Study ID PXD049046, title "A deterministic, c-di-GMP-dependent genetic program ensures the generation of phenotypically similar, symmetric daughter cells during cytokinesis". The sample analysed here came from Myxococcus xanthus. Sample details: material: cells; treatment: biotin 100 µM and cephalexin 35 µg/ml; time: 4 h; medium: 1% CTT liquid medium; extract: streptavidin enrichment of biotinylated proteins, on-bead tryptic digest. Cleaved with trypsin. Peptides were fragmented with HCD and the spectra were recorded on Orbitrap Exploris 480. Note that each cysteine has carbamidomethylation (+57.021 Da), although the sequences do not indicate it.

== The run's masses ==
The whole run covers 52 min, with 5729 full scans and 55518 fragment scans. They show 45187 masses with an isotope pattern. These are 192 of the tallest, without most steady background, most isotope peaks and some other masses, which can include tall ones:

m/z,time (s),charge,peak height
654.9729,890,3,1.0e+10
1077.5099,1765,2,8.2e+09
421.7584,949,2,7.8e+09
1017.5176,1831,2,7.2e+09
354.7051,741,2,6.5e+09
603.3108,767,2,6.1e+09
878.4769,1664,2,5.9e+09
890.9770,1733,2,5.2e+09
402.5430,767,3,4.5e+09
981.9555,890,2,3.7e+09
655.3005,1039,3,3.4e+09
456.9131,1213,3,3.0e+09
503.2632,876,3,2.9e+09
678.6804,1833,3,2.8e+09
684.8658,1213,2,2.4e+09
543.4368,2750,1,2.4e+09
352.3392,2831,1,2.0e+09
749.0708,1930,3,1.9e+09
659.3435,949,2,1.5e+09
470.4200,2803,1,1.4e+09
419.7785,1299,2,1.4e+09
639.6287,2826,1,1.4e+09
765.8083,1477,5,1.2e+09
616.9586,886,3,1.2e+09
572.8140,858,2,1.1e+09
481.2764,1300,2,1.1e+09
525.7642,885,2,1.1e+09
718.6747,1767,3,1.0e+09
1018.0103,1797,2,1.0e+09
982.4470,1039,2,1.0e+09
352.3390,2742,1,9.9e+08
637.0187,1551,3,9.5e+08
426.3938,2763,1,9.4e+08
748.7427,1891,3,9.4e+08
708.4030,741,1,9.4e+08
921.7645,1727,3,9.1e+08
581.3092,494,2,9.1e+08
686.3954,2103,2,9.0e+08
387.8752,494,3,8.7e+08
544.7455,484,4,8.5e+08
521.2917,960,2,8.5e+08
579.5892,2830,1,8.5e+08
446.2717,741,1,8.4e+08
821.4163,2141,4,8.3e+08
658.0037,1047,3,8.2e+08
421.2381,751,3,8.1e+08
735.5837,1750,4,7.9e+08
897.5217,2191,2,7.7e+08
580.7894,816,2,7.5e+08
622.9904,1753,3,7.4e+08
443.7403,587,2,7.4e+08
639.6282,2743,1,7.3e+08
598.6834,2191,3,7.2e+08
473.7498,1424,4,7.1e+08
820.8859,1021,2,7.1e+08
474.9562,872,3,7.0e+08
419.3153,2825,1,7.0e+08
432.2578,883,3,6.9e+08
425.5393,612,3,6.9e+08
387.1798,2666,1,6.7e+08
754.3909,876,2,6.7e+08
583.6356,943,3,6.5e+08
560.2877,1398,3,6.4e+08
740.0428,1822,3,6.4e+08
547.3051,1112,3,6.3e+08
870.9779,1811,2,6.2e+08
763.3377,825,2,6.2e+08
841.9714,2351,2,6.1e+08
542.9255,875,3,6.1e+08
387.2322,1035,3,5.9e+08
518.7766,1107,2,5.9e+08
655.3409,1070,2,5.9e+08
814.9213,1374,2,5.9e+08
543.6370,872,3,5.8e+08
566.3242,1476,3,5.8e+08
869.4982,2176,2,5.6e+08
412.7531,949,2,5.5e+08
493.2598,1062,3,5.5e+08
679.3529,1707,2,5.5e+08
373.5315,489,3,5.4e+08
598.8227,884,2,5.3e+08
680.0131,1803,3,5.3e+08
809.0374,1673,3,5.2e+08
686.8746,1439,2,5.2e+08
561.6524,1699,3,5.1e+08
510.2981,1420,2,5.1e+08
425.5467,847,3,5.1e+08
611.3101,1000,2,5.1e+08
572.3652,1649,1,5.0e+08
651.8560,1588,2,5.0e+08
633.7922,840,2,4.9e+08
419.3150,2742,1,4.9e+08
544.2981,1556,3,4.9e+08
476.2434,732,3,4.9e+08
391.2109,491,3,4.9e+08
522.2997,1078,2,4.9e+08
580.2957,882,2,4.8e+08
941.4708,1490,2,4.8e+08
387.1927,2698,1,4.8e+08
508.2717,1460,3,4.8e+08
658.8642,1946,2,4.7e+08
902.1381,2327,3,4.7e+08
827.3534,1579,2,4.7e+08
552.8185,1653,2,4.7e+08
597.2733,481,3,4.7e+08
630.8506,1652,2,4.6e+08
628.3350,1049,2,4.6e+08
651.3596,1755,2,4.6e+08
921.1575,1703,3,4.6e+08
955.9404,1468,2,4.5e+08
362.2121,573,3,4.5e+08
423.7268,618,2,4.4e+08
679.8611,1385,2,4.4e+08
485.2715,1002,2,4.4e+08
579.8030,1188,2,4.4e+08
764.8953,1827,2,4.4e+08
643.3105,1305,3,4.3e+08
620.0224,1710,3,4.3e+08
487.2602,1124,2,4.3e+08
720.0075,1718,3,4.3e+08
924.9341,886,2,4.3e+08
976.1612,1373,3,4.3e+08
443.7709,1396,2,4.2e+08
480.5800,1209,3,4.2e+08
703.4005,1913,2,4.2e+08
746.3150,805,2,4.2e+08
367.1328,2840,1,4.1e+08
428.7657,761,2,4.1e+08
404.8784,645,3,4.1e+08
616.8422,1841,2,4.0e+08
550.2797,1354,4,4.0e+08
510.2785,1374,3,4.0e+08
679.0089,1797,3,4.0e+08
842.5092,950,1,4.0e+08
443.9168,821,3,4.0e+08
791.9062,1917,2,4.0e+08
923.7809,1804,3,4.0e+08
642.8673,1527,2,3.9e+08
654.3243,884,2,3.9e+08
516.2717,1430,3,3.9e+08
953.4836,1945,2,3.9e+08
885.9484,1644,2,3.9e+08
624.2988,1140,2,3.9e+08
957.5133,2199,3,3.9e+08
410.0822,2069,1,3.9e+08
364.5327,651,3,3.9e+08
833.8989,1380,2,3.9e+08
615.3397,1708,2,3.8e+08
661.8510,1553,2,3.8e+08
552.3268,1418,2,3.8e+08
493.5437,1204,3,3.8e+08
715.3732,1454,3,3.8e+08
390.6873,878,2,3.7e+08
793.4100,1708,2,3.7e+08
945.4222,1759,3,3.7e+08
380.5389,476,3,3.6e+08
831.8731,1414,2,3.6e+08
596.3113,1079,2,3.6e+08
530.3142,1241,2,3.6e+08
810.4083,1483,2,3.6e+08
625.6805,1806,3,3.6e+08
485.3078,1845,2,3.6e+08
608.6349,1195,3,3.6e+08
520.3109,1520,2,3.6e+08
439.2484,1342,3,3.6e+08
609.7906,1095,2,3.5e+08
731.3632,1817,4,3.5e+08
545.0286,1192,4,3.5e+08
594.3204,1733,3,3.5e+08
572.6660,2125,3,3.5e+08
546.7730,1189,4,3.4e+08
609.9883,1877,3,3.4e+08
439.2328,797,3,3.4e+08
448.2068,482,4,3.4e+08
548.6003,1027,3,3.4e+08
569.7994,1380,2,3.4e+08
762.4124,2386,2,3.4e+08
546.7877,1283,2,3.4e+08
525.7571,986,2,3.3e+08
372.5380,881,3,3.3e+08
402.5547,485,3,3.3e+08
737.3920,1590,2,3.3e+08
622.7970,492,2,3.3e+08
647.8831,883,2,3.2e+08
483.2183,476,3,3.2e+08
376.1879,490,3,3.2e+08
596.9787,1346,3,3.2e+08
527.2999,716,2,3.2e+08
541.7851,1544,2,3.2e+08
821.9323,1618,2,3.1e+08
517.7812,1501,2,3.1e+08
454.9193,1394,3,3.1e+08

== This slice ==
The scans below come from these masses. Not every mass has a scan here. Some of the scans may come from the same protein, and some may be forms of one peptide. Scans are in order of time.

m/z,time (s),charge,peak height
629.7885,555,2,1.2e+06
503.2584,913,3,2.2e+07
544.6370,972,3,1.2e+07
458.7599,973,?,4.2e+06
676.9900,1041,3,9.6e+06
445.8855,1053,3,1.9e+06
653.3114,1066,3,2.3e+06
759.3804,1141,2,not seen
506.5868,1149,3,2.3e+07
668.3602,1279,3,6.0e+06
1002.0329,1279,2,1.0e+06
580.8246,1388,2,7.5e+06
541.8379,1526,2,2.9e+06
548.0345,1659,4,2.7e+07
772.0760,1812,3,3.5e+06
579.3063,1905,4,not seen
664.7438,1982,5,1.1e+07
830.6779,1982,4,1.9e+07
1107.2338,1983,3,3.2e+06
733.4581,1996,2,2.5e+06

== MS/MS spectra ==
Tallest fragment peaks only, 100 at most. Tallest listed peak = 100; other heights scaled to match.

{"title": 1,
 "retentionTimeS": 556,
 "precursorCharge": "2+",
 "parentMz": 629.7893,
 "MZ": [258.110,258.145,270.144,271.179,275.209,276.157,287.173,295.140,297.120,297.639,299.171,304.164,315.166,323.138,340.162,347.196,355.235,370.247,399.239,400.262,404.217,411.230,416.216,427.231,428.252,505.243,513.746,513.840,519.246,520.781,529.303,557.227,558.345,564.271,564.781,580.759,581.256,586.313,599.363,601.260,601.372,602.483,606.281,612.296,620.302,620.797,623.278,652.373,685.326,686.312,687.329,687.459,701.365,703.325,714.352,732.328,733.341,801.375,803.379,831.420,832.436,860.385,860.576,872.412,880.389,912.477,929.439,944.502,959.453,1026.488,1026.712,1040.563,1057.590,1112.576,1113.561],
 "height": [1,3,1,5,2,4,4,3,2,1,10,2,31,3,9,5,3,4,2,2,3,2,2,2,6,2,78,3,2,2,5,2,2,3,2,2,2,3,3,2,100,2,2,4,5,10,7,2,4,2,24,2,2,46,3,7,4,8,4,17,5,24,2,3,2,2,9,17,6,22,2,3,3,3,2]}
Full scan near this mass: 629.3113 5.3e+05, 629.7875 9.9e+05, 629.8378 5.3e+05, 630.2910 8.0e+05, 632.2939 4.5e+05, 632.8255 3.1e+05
Suggested sequence: MTPGANPADQEK - 0.99
From: histidine kinase (Q84FC1)
Matched peaks: {"258.15": "y2-H2O", "276.16": "y2", "340.16": "int(PGAN)", "404.22": "y3", "513.75": "y10++", "519.25": "y4", "564.27": "y11++", "620.80": "p-H2O++", "687.33": "y6", "801.38": "y7", "872.41": "y8", "929.44": "y9", "1026.49": "y10"}
Looks chimeric with: SNIIKPGSDAEK/2 at m/z 629.84, with b3 315.17, y3 347.20, b4 428.25, y7 703.33, y8 831.42, b9 912.48, y9 944.50, y10 1057.59

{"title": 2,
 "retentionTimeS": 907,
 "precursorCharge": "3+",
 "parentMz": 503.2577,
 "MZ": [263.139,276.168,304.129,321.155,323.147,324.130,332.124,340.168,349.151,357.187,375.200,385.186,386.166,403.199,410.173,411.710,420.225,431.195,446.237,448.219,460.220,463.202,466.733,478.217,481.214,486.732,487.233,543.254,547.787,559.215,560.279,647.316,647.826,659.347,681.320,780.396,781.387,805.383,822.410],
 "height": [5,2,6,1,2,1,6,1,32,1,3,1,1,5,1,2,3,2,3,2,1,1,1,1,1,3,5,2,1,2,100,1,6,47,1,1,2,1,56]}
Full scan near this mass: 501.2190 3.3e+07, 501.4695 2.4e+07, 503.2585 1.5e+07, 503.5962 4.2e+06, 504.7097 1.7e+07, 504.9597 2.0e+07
Suggested sequence: unknown

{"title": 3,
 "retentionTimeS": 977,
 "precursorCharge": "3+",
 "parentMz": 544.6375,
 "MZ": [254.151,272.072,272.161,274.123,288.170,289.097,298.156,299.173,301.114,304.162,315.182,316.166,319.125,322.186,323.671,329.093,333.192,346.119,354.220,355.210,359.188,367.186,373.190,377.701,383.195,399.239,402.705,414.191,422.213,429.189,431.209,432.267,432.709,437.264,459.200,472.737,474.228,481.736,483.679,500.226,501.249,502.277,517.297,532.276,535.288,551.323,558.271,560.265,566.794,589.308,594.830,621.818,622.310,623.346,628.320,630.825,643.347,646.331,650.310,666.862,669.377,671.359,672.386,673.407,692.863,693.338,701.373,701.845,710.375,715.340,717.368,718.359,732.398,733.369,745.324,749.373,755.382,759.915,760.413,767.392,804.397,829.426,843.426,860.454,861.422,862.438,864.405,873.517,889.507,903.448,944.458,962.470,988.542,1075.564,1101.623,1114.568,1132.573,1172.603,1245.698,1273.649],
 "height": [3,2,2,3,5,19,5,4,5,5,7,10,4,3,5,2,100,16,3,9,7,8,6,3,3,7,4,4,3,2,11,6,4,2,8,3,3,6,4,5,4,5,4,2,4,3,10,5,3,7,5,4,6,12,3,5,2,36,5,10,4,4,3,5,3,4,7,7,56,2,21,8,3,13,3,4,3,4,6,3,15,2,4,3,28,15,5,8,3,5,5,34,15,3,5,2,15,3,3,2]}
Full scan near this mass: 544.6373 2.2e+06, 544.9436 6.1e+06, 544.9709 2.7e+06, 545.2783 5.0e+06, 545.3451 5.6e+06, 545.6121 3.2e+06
Suggested sequence: LVSSGSIDSIRPTATK - 0.99
From: Phosphoglucosamine mutase (glmM, Q1D498)
Matched peaks: {"437.26": "y8++", "517.30": "y5", "551.32": "y10++", "594.83": "y11++", "623.35": "y12++", "666.86": "y13++", "673.41": "y6", "692.86": "b14++", "701.37": "y14-H2O++", "710.38": "y14++", "759.92": "y15++", "760.41": "y15++ isotope", "873.52": "y8", "988.54": "y9", "1101.62": "y10", "1245.70": "y12"}

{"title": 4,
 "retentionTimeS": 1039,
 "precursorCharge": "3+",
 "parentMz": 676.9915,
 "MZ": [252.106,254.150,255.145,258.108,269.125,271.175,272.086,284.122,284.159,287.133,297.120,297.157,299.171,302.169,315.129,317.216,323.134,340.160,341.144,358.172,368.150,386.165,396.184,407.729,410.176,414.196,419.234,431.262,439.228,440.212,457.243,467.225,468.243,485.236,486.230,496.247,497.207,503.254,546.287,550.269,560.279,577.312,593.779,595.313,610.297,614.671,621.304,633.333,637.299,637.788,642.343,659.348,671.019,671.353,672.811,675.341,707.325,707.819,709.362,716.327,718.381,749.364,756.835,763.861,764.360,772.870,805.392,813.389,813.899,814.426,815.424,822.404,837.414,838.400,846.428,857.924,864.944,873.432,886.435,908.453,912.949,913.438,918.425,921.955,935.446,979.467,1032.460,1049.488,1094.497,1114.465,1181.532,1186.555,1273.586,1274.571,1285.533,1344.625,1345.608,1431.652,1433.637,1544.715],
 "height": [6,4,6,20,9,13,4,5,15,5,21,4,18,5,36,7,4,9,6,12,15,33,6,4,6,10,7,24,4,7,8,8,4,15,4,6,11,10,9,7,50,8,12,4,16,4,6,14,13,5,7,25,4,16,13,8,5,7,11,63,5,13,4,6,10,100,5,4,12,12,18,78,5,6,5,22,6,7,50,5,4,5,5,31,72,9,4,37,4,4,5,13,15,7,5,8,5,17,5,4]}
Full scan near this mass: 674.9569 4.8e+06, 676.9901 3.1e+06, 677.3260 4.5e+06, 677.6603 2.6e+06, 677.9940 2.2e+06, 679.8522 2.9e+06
Suggested sequence: ADAGAVISASHNPYEDNGIK - 0.99
From: Phosphoglucosamine mutase (glmM, Q1D498)
Matched peaks: {"258.11": "b3", "287.13": "a4", "297.12": "b4-H2O", "299.17": "int(AGAV)", "315.13": "b4", "317.22": "y3", "358.17": "a5", "386.17": "b5", "410.18": "int(ASHN)", "431.26": "y4", "457.24": "a6", "467.23": "b6-H2O", "485.24": "b6", "546.29": "y5", "593.78": "y10++", "637.30": "y11++", "672.81": "y12++", "675.34": "y6", "707.33": "y13-H2O++", "707.82": "y13-NH3++", "716.33": "y13++", "763.86": "y14-H2O++", "764.36": "y14-NH3++", "772.87": "y14++", "813.39": "y15-H2O++", "813.90": "y15-NH3++", "822.40": "y15++", "838.40": "y7", "857.92": "y16++", "886.44": "y17++", "912.95": "y18-H2O++", "913.44": "y18-NH3++", "918.43": "y8-NH3", "921.96": "y18++", "935.45": "y8", "979.47": "y19++", "1032.46": "y9-NH3", "1049.49": "y9", "1186.56": "y10", "1273.59": "y11", "1344.63": "y12", "1431.65": "y13", "1544.72": "y14"}

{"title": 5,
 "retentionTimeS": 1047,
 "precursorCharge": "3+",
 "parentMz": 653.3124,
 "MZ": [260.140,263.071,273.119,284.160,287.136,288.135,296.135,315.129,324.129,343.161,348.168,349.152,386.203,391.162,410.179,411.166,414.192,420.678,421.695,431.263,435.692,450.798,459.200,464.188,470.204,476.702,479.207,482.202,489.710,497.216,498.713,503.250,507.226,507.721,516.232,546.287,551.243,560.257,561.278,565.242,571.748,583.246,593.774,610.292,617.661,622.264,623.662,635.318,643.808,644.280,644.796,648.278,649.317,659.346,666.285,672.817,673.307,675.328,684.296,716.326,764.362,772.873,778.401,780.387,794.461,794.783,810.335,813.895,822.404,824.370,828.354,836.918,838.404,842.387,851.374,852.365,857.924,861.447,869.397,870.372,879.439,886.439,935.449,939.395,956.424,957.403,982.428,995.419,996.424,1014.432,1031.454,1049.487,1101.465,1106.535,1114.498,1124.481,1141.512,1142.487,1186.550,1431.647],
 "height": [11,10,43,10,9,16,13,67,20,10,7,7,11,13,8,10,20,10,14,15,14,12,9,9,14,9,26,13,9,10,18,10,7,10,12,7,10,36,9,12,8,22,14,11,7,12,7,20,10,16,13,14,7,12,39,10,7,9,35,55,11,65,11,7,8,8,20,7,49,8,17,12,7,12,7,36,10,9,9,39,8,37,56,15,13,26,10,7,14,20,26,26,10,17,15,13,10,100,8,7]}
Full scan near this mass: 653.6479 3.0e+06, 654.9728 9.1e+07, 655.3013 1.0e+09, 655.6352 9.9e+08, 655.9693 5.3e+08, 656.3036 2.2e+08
Against scan 4, this peptide measures about 71.04 Da lighter. The peaks in common include scan 4's y10++, y12++, y13, y13++, y14++, y15++, y16++ and y17++. Moved by the same mass: scan 4's b5 to 315.13 (b4 here), b6 to 414.19 (b5 here).
Suggested sequence: DAGAVISASHNPYEDNGIK - 0.99
From: Phosphoglucosamine mutase (glmM, Q1D498)
Matched peaks: {"287.14": "a4", "296.14": "int(ASH)", "315.13": "b4", "386.20": "a5", "410.18": "int(ASHN)", "414.19": "b5", "431.26": "y4", "503.25": "b11-H2O++", "546.29": "y5", "593.77": "y10++", "672.82": "y12++", "675.33": "y6", "716.33": "y13++", "764.36": "y14-NH3++", "772.87": "y14++", "813.90": "y15-NH3++", "822.40": "y15++", "838.40": "y7", "857.92": "y16++", "886.44": "y17++", "935.45": "y8", "1049.49": "y9", "1186.55": "y10", "1431.65": "y13"}

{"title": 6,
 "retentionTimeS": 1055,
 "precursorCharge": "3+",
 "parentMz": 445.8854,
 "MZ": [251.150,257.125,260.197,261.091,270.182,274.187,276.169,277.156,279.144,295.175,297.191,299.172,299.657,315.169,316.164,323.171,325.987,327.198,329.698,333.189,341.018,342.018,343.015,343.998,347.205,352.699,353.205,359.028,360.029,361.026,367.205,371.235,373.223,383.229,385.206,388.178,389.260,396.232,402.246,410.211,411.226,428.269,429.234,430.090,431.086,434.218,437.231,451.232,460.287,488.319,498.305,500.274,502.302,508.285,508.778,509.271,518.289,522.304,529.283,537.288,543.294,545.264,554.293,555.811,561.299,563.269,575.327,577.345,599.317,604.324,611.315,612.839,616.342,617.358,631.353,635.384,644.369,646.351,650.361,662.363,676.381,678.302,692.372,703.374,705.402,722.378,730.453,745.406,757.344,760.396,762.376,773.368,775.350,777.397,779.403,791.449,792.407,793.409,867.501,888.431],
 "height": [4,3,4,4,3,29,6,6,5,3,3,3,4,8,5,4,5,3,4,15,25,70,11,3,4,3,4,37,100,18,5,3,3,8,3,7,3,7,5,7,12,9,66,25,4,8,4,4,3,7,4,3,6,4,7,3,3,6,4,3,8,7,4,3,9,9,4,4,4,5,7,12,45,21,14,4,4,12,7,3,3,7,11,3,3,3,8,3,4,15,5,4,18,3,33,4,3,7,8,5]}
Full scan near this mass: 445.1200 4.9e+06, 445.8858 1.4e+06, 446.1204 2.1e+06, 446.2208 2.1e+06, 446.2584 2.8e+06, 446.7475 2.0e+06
Suggested sequence: DGFKLPDETEGK - 0.90
From: Phosphoglucosamine mutase (glmM, Q1D498)
Matched peaks: {"315.17": "y3-H2O", "388.18": "y7++", "434.22": "y4", "543.29": "b5-H2O", "545.26": "y5-H2O", "561.30": "b5", "563.27": "y5", "678.30": "y6", "757.34": "y7-H2O", "773.37": "b7", "775.35": "y7", "888.43": "y8"}

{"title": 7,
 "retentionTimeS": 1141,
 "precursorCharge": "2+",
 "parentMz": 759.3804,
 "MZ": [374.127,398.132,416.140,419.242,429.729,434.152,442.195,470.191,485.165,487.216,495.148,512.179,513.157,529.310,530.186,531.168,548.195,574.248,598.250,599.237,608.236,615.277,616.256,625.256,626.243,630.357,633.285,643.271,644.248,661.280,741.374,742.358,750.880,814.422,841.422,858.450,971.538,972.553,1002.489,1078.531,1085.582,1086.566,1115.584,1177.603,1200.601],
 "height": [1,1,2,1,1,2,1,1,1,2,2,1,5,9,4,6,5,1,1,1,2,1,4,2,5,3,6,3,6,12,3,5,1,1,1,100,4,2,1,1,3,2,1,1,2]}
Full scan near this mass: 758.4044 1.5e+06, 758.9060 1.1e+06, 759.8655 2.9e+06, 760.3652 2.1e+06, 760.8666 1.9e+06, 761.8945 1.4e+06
Suggested sequence: HGAHLGIALDGDADR - 0.60
From: Phosphoglucosamine mutase (glmM, Q1D498), if the peptide is right
Matched peaks: {"1002.49": "y10", "1115.58": "y11"}

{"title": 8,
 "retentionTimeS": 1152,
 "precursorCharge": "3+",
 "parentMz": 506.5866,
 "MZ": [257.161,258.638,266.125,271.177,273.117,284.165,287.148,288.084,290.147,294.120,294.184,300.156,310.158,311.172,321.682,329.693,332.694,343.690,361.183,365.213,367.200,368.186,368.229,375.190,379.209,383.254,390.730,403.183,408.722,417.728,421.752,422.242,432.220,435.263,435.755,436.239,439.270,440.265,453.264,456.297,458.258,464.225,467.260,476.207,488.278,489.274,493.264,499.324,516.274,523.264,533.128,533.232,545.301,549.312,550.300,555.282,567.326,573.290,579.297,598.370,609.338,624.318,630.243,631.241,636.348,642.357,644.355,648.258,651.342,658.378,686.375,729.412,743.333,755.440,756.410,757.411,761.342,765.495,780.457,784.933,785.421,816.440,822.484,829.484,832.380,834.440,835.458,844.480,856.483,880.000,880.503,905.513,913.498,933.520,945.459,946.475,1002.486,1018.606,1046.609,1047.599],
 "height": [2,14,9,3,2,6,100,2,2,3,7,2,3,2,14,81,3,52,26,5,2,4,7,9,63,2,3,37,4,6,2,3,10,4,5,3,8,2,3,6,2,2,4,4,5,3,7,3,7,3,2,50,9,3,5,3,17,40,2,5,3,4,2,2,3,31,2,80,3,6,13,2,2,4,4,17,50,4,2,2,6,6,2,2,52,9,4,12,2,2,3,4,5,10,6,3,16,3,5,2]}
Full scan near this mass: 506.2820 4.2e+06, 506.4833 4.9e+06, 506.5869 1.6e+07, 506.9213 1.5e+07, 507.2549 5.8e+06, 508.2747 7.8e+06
Suggested sequence: HGAHLGIALDGDADR - 0.99
From: Phosphoglucosamine mutase (glmM, Q1D498)
Matched peaks: {"258.64": "b5++", "266.13": "b3", "273.12": "y2-NH3", "287.15": "b6++", "288.08": "int(DGD)", "290.15": "y2", "300.16": "int(ALD)", "343.69": "b7++", "361.18": "y3", "375.19": "a4", "379.21": "b8++", "403.18": "b4", "435.76": "b9++", "464.23": "y9-H2O++", "476.21": "y4", "493.26": "b10++", "533.23": "y5", "555.28": "b6-H2O", "573.29": "b6", "630.24": "y6-H2O", "648.26": "y6", "658.38": "a7", "686.38": "b7", "729.41": "a8", "743.33": "y7-H2O", "757.41": "b8", "761.34": "y7", "832.38": "y8", "945.46": "y9", "1002.49": "y10"}

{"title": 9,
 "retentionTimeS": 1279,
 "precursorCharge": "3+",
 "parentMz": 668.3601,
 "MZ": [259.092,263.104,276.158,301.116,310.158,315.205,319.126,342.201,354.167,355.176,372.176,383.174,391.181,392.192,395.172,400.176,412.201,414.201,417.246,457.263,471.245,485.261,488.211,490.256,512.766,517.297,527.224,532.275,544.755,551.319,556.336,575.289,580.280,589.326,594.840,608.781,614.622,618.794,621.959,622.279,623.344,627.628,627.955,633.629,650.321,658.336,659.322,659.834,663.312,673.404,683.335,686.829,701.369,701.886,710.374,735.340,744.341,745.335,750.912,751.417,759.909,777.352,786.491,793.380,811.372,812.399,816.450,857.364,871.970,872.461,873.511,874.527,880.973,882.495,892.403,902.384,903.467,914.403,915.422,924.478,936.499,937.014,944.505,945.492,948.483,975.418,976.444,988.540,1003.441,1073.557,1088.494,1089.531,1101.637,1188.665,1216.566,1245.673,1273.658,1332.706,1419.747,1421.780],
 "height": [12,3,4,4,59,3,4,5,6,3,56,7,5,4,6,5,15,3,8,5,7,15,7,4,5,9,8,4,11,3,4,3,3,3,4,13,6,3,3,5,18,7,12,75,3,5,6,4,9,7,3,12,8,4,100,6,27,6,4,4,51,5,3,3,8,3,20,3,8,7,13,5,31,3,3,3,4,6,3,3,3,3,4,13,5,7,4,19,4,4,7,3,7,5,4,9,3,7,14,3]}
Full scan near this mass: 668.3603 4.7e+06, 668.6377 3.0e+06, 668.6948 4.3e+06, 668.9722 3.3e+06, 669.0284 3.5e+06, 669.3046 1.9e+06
Against scan 3, the neutral mass is about 371.17 Da heavier. Recurring here: scan 3's y9, y10, y10++, y11++, y12, y12++, y14++ and y15++.
Suggested sequence: IEELVSSGSIDSIRPTATK - 0.99
From: Phosphoglucosamine mutase (glmM, Q1D498)
Matched peaks: {"259.09": "int(EE)", "319.13": "int(SSGS)", "342.20": "int(ELV)", "354.17": "b3-H2O", "372.18": "b3", "457.26": "a4", "471.25": "int(EELV)", "485.26": "b4", "517.30": "y5", "551.32": "y10++", "594.84": "y11++", "623.34": "y12++", "658.34": "y13-NH3++", "673.40": "y6", "701.37": "y14-H2O++", "710.37": "y14++", "750.91": "y15-H2O++", "751.42": "y15-H2O++ isotope", "759.91": "y15++", "786.49": "y7", "816.45": "y16++", "871.97": "y17-H2O++", "872.46": "y17-NH3++", "873.51": "y8", "880.97": "y17++", "936.50": "y18-H2O++", "945.49": "y18++", "988.54": "y9", "1101.64": "y10", "1188.67": "y11", "1245.67": "y12", "1332.71": "y13", "1419.75": "y14"}

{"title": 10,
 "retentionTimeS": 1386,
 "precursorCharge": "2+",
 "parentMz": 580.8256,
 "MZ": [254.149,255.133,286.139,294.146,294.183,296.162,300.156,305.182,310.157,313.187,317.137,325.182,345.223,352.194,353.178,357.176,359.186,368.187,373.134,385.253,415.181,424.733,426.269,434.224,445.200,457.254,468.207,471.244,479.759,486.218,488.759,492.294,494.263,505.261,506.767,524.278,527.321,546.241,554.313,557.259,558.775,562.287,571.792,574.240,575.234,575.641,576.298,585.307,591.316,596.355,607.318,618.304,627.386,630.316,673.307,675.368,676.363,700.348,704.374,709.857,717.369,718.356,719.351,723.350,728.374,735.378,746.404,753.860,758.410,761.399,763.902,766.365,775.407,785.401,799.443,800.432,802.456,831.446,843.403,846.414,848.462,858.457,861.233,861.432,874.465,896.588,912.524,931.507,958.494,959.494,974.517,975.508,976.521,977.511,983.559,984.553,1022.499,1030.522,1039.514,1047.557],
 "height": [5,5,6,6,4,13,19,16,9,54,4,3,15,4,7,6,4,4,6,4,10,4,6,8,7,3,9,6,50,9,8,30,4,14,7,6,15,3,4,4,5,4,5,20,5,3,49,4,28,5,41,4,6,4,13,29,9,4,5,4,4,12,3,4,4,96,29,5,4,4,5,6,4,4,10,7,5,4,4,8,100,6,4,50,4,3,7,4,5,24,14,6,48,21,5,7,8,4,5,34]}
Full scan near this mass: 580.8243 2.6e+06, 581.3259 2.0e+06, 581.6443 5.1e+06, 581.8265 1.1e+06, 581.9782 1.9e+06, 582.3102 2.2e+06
Suggested sequence: IAQLQDFVAR - 0.99
From: Probable ATP-binding protein YbiT (BHS09_22710, A0AAE6G2A1)
Matched peaks: {"296.16": "b3-NH3", "313.19": "b3", "345.22": "y3", "357.18": "int(LQD)", "359.19": "y6-H2O++", "368.19": "y6++", "424.73": "y7++", "426.27": "b4", "479.76": "y8-H2O++", "488.76": "y8++", "492.29": "y4", "524.28": "y9++", "607.32": "y5", "717.37": "y6-H2O", "718.36": "y6-NH3", "735.38": "y6", "831.45": "y7-NH3", "848.46": "y7", "958.49": "y8-H2O", "959.49": "y8-NH3", "976.52": "y8", "1030.52": "y9-NH3", "1047.56": "y9"}

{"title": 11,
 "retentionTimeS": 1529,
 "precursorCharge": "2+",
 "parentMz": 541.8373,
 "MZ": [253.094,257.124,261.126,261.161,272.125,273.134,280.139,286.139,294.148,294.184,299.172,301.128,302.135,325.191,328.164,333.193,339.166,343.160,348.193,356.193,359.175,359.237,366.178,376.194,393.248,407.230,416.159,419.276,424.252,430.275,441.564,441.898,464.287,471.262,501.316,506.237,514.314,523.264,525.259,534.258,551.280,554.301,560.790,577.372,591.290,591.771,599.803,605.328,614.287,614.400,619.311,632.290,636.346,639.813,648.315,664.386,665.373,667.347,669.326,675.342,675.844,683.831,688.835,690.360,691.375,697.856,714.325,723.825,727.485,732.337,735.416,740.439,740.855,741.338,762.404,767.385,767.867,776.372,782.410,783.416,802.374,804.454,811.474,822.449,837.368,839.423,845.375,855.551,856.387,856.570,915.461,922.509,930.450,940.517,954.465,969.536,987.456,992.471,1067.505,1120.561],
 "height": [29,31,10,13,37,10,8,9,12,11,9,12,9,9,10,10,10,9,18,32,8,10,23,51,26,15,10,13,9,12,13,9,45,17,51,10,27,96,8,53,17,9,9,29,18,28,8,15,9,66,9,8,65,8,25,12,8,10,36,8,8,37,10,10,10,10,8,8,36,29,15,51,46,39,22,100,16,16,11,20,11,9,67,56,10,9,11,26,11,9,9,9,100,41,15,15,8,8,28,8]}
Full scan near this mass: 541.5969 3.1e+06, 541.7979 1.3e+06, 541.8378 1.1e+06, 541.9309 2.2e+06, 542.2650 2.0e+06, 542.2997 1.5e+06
Suggested sequence: LNQLIAAAIR - 0.90
From: histidine kinase (Q84FC1)
Matched peaks: {"339.17": "b3-NH3", "356.19": "b3", "359.24": "y3", "430.28": "y4", "501.32": "y5", "614.40": "y6", "727.49": "y7", "855.55": "y8"}
Looks chimeric with: AANALDHYMLFSNR/3 at m/z 541.60, with b3 257.12, b4 328.16, y3 376.19, y4 523.26, y5 636.35, y6 767.39, y7 930.45, y8 1067.51

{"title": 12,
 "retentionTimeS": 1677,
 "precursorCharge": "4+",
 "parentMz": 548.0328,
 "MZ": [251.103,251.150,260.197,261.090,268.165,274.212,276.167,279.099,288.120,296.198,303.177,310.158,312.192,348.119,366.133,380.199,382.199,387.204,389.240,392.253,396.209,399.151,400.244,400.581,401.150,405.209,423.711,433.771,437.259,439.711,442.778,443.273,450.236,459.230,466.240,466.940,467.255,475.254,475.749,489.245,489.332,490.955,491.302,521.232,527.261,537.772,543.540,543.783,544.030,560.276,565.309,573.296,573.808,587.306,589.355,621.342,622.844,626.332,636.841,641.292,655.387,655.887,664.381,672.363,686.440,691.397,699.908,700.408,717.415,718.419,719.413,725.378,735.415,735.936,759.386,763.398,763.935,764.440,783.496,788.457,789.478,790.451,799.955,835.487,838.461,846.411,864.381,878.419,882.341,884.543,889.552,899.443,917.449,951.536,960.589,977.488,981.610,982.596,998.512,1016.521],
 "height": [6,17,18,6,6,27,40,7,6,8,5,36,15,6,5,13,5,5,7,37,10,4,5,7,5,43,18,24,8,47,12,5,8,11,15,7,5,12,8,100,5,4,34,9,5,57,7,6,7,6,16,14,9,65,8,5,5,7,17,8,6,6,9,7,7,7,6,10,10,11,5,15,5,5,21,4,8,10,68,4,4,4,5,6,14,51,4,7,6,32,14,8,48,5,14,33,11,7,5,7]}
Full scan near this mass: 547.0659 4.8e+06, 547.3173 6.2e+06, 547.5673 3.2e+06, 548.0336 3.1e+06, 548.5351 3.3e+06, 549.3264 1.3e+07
Suggested sequence: none found
Part of the spectrum fits: LPTPIAIELK/2 at m/z 547.85, with y2 260.20, b3 312.19, y3 389.24, y6 686.44, y7 783.50, b8 835.49, y8 884.54

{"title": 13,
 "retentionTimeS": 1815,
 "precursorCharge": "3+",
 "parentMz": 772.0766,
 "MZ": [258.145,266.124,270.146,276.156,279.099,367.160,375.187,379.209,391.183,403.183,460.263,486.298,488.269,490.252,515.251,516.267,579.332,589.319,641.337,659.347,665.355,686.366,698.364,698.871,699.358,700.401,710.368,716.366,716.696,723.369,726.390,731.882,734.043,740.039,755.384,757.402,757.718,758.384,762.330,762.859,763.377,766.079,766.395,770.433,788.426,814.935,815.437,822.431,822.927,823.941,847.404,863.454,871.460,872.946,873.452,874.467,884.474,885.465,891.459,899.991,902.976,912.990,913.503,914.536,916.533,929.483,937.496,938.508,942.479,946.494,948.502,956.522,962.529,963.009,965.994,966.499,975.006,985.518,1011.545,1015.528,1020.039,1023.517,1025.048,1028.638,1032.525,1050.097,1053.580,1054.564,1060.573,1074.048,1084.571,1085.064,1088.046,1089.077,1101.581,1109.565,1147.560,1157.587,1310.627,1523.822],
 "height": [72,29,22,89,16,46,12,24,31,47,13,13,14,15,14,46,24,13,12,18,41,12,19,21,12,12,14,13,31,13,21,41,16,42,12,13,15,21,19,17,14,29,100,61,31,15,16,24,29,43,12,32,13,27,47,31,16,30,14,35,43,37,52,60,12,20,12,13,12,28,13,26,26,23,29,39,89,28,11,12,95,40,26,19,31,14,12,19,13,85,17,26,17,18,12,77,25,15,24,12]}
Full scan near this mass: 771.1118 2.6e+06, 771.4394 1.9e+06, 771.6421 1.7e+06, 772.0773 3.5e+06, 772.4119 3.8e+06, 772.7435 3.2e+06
Against scan 8, this peptide measures about 796.47 Da heavier. Recurring here: scan 8's b3, b4, b7, b8 and b8++.
Suggested sequence: HGAHLGIALDGDADRLIVVDEK - 0.99
From: Phosphoglucosamine mutase (glmM, Q1D498)
Matched peaks: {"258.15": "y2-H2O", "266.12": "b3", "276.16": "y2", "375.19": "a4", "379.21": "b8++", "391.18": "y3", "403.18": "b4", "486.30": "y8++", "490.25": "y4", "516.27": "b5", "579.33": "y10++", "589.32": "y5", "665.36": "y12++", "686.37": "b7", "726.39": "y21+++", "757.40": "b8", "766.08": "p-H2O+++", "766.40": "p-NH3+++", "814.94": "y15++", "815.44": "y15++ isotope", "863.45": "b17++", "871.46": "y16++", "891.46": "y17-NH3++", "899.99": "y17++", "912.99": "b18++", "956.52": "y18++", "962.53": "b19++", "985.52": "b10", "1020.04": "b20++", "1025.05": "y19++", "1060.57": "y20++", "1084.57": "b21++", "1085.06": "b21++ isotope", "1089.08": "y21++", "1157.59": "b12"}

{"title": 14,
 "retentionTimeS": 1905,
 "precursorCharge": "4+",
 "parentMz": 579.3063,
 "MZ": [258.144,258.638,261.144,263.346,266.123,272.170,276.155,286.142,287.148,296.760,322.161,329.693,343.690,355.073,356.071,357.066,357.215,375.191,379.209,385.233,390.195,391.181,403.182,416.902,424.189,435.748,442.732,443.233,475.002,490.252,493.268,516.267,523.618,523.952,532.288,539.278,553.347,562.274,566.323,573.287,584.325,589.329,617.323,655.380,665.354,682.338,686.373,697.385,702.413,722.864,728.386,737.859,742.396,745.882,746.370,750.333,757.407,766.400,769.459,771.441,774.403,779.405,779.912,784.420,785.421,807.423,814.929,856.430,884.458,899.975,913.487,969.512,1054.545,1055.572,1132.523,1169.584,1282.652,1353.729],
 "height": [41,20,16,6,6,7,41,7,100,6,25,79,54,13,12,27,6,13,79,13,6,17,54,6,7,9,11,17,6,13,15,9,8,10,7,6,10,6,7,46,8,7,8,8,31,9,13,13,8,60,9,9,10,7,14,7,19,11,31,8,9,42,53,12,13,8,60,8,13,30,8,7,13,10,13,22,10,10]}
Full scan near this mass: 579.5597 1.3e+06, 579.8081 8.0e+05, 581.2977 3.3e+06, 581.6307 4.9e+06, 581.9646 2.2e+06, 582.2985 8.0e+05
Same neutral mass as scan 13, in a different charge state, but 2 min later. Recurring here: that scan's b8++, y2, y3, y4, y5, y12++, y15++ and y17++.
Suggested sequence: HGAHLGIALDGDADRLIVVDEK - 0.99
From: Phosphoglucosamine mutase (glmM, Q1D498)
Matched peaks: {"258.14": "y2-H2O", "258.64": "b5++", "266.12": "b3", "276.16": "y2", "286.14": "int(LDG)", "287.15": "b6++", "343.69": "b7++", "375.19": "a4", "379.21": "b8++", "391.18": "y3", "403.18": "b4", "435.75": "b9++", "490.25": "y4", "493.27": "b10++", "516.27": "b5", "573.29": "b6", "589.33": "y5", "665.35": "y12++", "686.37": "b7", "702.41": "y6", "722.86": "y13++", "757.41": "b8", "779.41": "y14++", "779.91": "y14++ isotope", "814.93": "y15++", "899.98": "y17++"}

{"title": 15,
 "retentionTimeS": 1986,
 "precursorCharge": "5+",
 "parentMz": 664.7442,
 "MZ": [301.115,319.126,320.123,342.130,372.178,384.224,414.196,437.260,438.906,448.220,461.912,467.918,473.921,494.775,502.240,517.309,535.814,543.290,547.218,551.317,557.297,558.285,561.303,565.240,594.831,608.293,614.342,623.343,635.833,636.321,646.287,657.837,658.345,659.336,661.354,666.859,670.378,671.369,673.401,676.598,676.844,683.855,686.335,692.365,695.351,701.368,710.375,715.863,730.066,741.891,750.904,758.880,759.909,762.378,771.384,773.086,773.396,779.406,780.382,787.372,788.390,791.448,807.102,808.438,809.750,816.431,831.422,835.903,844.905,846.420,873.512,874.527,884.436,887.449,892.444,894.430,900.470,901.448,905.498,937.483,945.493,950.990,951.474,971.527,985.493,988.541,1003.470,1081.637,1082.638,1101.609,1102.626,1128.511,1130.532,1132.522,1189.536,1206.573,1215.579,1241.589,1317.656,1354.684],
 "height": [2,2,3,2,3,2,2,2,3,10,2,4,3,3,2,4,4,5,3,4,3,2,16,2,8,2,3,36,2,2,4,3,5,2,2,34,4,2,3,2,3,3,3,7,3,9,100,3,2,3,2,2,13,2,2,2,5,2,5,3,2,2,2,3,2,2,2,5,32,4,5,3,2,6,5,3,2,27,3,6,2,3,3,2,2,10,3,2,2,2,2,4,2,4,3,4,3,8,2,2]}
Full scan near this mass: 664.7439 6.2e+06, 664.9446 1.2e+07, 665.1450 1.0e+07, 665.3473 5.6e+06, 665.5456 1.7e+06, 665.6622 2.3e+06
Compared with scan 9, the neutral mass is about 1316.63 Da heavier. The peaks in common include scan 9's y8, y9, y10++, y11++, y12++, y14++, y15++ and y18++.
Suggested sequence: DGFKLPDETEGKIEELVSSGSIDSIRPTATK - 0.99
From: Phosphoglucosamine mutase (glmM, Q1D498)
Matched peaks: {"319.13": "int(SSGS)", "320.12": "b3", "342.13": "int(PDE)", "372.18": "int(IEE)", "437.26": "y8++", "448.22": "b4", "473.92": "y14+++", "494.78": "y9++", "502.24": "b9++", "543.29": "b5-H2O", "551.32": "y10++", "561.30": "b5", "594.83": "y11++", "614.34": "y12-H2O++", "623.34": "y12++", "666.86": "y13++", "673.40": "y6", "701.37": "y14-H2O++", "710.38": "y14++", "715.86": "b13++", "730.07": "y21+++", "750.90": "y15-H2O++", "759.91": "y15++", "771.38": "b14-H2O++", "773.09": "y22+++", "780.38": "b14++", "835.90": "b15-H2O++", "844.91": "b15++", "873.51": "y8", "892.44": "b16-H2O++", "901.45": "b16++", "945.49": "y18++", "950.99": "b17++", "971.53": "y9-NH3", "985.49": "b18-H2O++", "988.54": "y9", "1003.47": "b9", "1132.52": "b10", "1189.54": "b11", "1215.58": "b23-NH3++"}

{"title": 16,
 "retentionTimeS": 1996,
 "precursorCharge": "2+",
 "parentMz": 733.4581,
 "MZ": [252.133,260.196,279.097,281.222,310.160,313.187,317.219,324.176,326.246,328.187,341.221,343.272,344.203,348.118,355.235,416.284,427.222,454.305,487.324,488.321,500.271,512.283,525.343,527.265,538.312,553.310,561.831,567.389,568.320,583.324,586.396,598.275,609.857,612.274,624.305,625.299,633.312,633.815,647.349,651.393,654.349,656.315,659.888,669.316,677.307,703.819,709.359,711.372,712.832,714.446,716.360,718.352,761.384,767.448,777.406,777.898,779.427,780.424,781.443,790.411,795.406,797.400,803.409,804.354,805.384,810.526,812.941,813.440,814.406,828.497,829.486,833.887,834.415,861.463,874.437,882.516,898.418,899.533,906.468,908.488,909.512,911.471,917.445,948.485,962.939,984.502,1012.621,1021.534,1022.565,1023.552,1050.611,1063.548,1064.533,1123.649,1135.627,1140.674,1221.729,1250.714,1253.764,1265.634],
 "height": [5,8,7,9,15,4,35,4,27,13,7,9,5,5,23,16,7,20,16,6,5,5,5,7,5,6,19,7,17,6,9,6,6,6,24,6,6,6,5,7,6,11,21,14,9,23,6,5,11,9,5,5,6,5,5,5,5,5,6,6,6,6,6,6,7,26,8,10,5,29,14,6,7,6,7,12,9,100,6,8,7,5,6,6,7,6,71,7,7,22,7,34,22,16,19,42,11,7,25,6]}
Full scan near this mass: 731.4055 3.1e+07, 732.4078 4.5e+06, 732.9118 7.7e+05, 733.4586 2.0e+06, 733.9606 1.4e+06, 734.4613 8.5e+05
Suggested sequence: VLLQLANQVAVAVK - 0.99
From: histidine kinase (Q84FC1)
Matched peaks: {"313.19": "int(QLA)", "317.22": "y3", "326.25": "b3", "341.22": "int(VAVA)", "355.24": "int(LLQ)", "416.28": "y4", "454.31": "b4", "487.32": "y5", "567.39": "b5", "586.40": "y6", "714.45": "y7", "828.50": "y8", "882.52": "y9-NH3", "899.53": "y9", "1012.62": "y10", "1123.65": "y11-NH3", "1140.67": "y11", "1253.76": "y12"}

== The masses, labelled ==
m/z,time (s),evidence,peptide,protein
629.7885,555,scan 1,MTPGANPADQEK,histidine kinase (Q84FC1)
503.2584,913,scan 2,not assigned,-
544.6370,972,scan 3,LVSSGSIDSIRPTATK,glmM
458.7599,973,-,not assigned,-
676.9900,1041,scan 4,ADAGAVISASHNPYEDNGIK,glmM
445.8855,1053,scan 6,DGFKLPDETEGK,glmM
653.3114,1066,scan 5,DAGAVISASHNPYEDNGIK,glmM
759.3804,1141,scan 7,HGAHLGIALDGDADR (uncertain),"glmM, if the peptide is right"
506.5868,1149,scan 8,HGAHLGIALDGDADR,glmM
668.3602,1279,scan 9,IEELVSSGSIDSIRPTATK,glmM
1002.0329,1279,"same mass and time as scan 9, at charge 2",IEELVSSGSIDSIRPTATK,glmM
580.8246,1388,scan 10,IAQLQDFVAR,Probable ATP-binding protein YbiT (A0AAE6G2A1)
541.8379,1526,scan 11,LNQLIAAAIR,histidine kinase (Q84FC1)
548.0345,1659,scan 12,not assigned,-
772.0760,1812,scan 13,HGAHLGIALDGDADRLIVVDEK,glmM
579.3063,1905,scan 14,HGAHLGIALDGDADRLIVVDEK,glmM
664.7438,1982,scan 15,DGFKLPDETEGKIEELVSSGSIDSIRPTATK,glmM
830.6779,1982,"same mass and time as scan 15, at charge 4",DGFKLPDETEGKIEELVSSGSIDSIRPTATK,glmM
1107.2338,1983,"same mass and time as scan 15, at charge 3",DGFKLPDETEGKIEELVSSGSIDSIRPTATK,glmM
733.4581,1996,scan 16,VLLQLANQVAVAVK,histidine kinase (Q84FC1)

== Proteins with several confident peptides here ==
- Scans 1, 11 and 16: 3 peptides of histidine kinase (Q84FC1). These scans cover residues 263-276, 346-355 and 450-461 of its 638 residues.
- Scans 3, 4, 5, 6, 8, 9, 13, 14 and 15: 8 peptides of Phosphoglucosamine mutase (glmM, Q1D498). These scans cover residues 100-119, 124-154 and 242-263 of its 458 residues. Scan 7 may belong here too.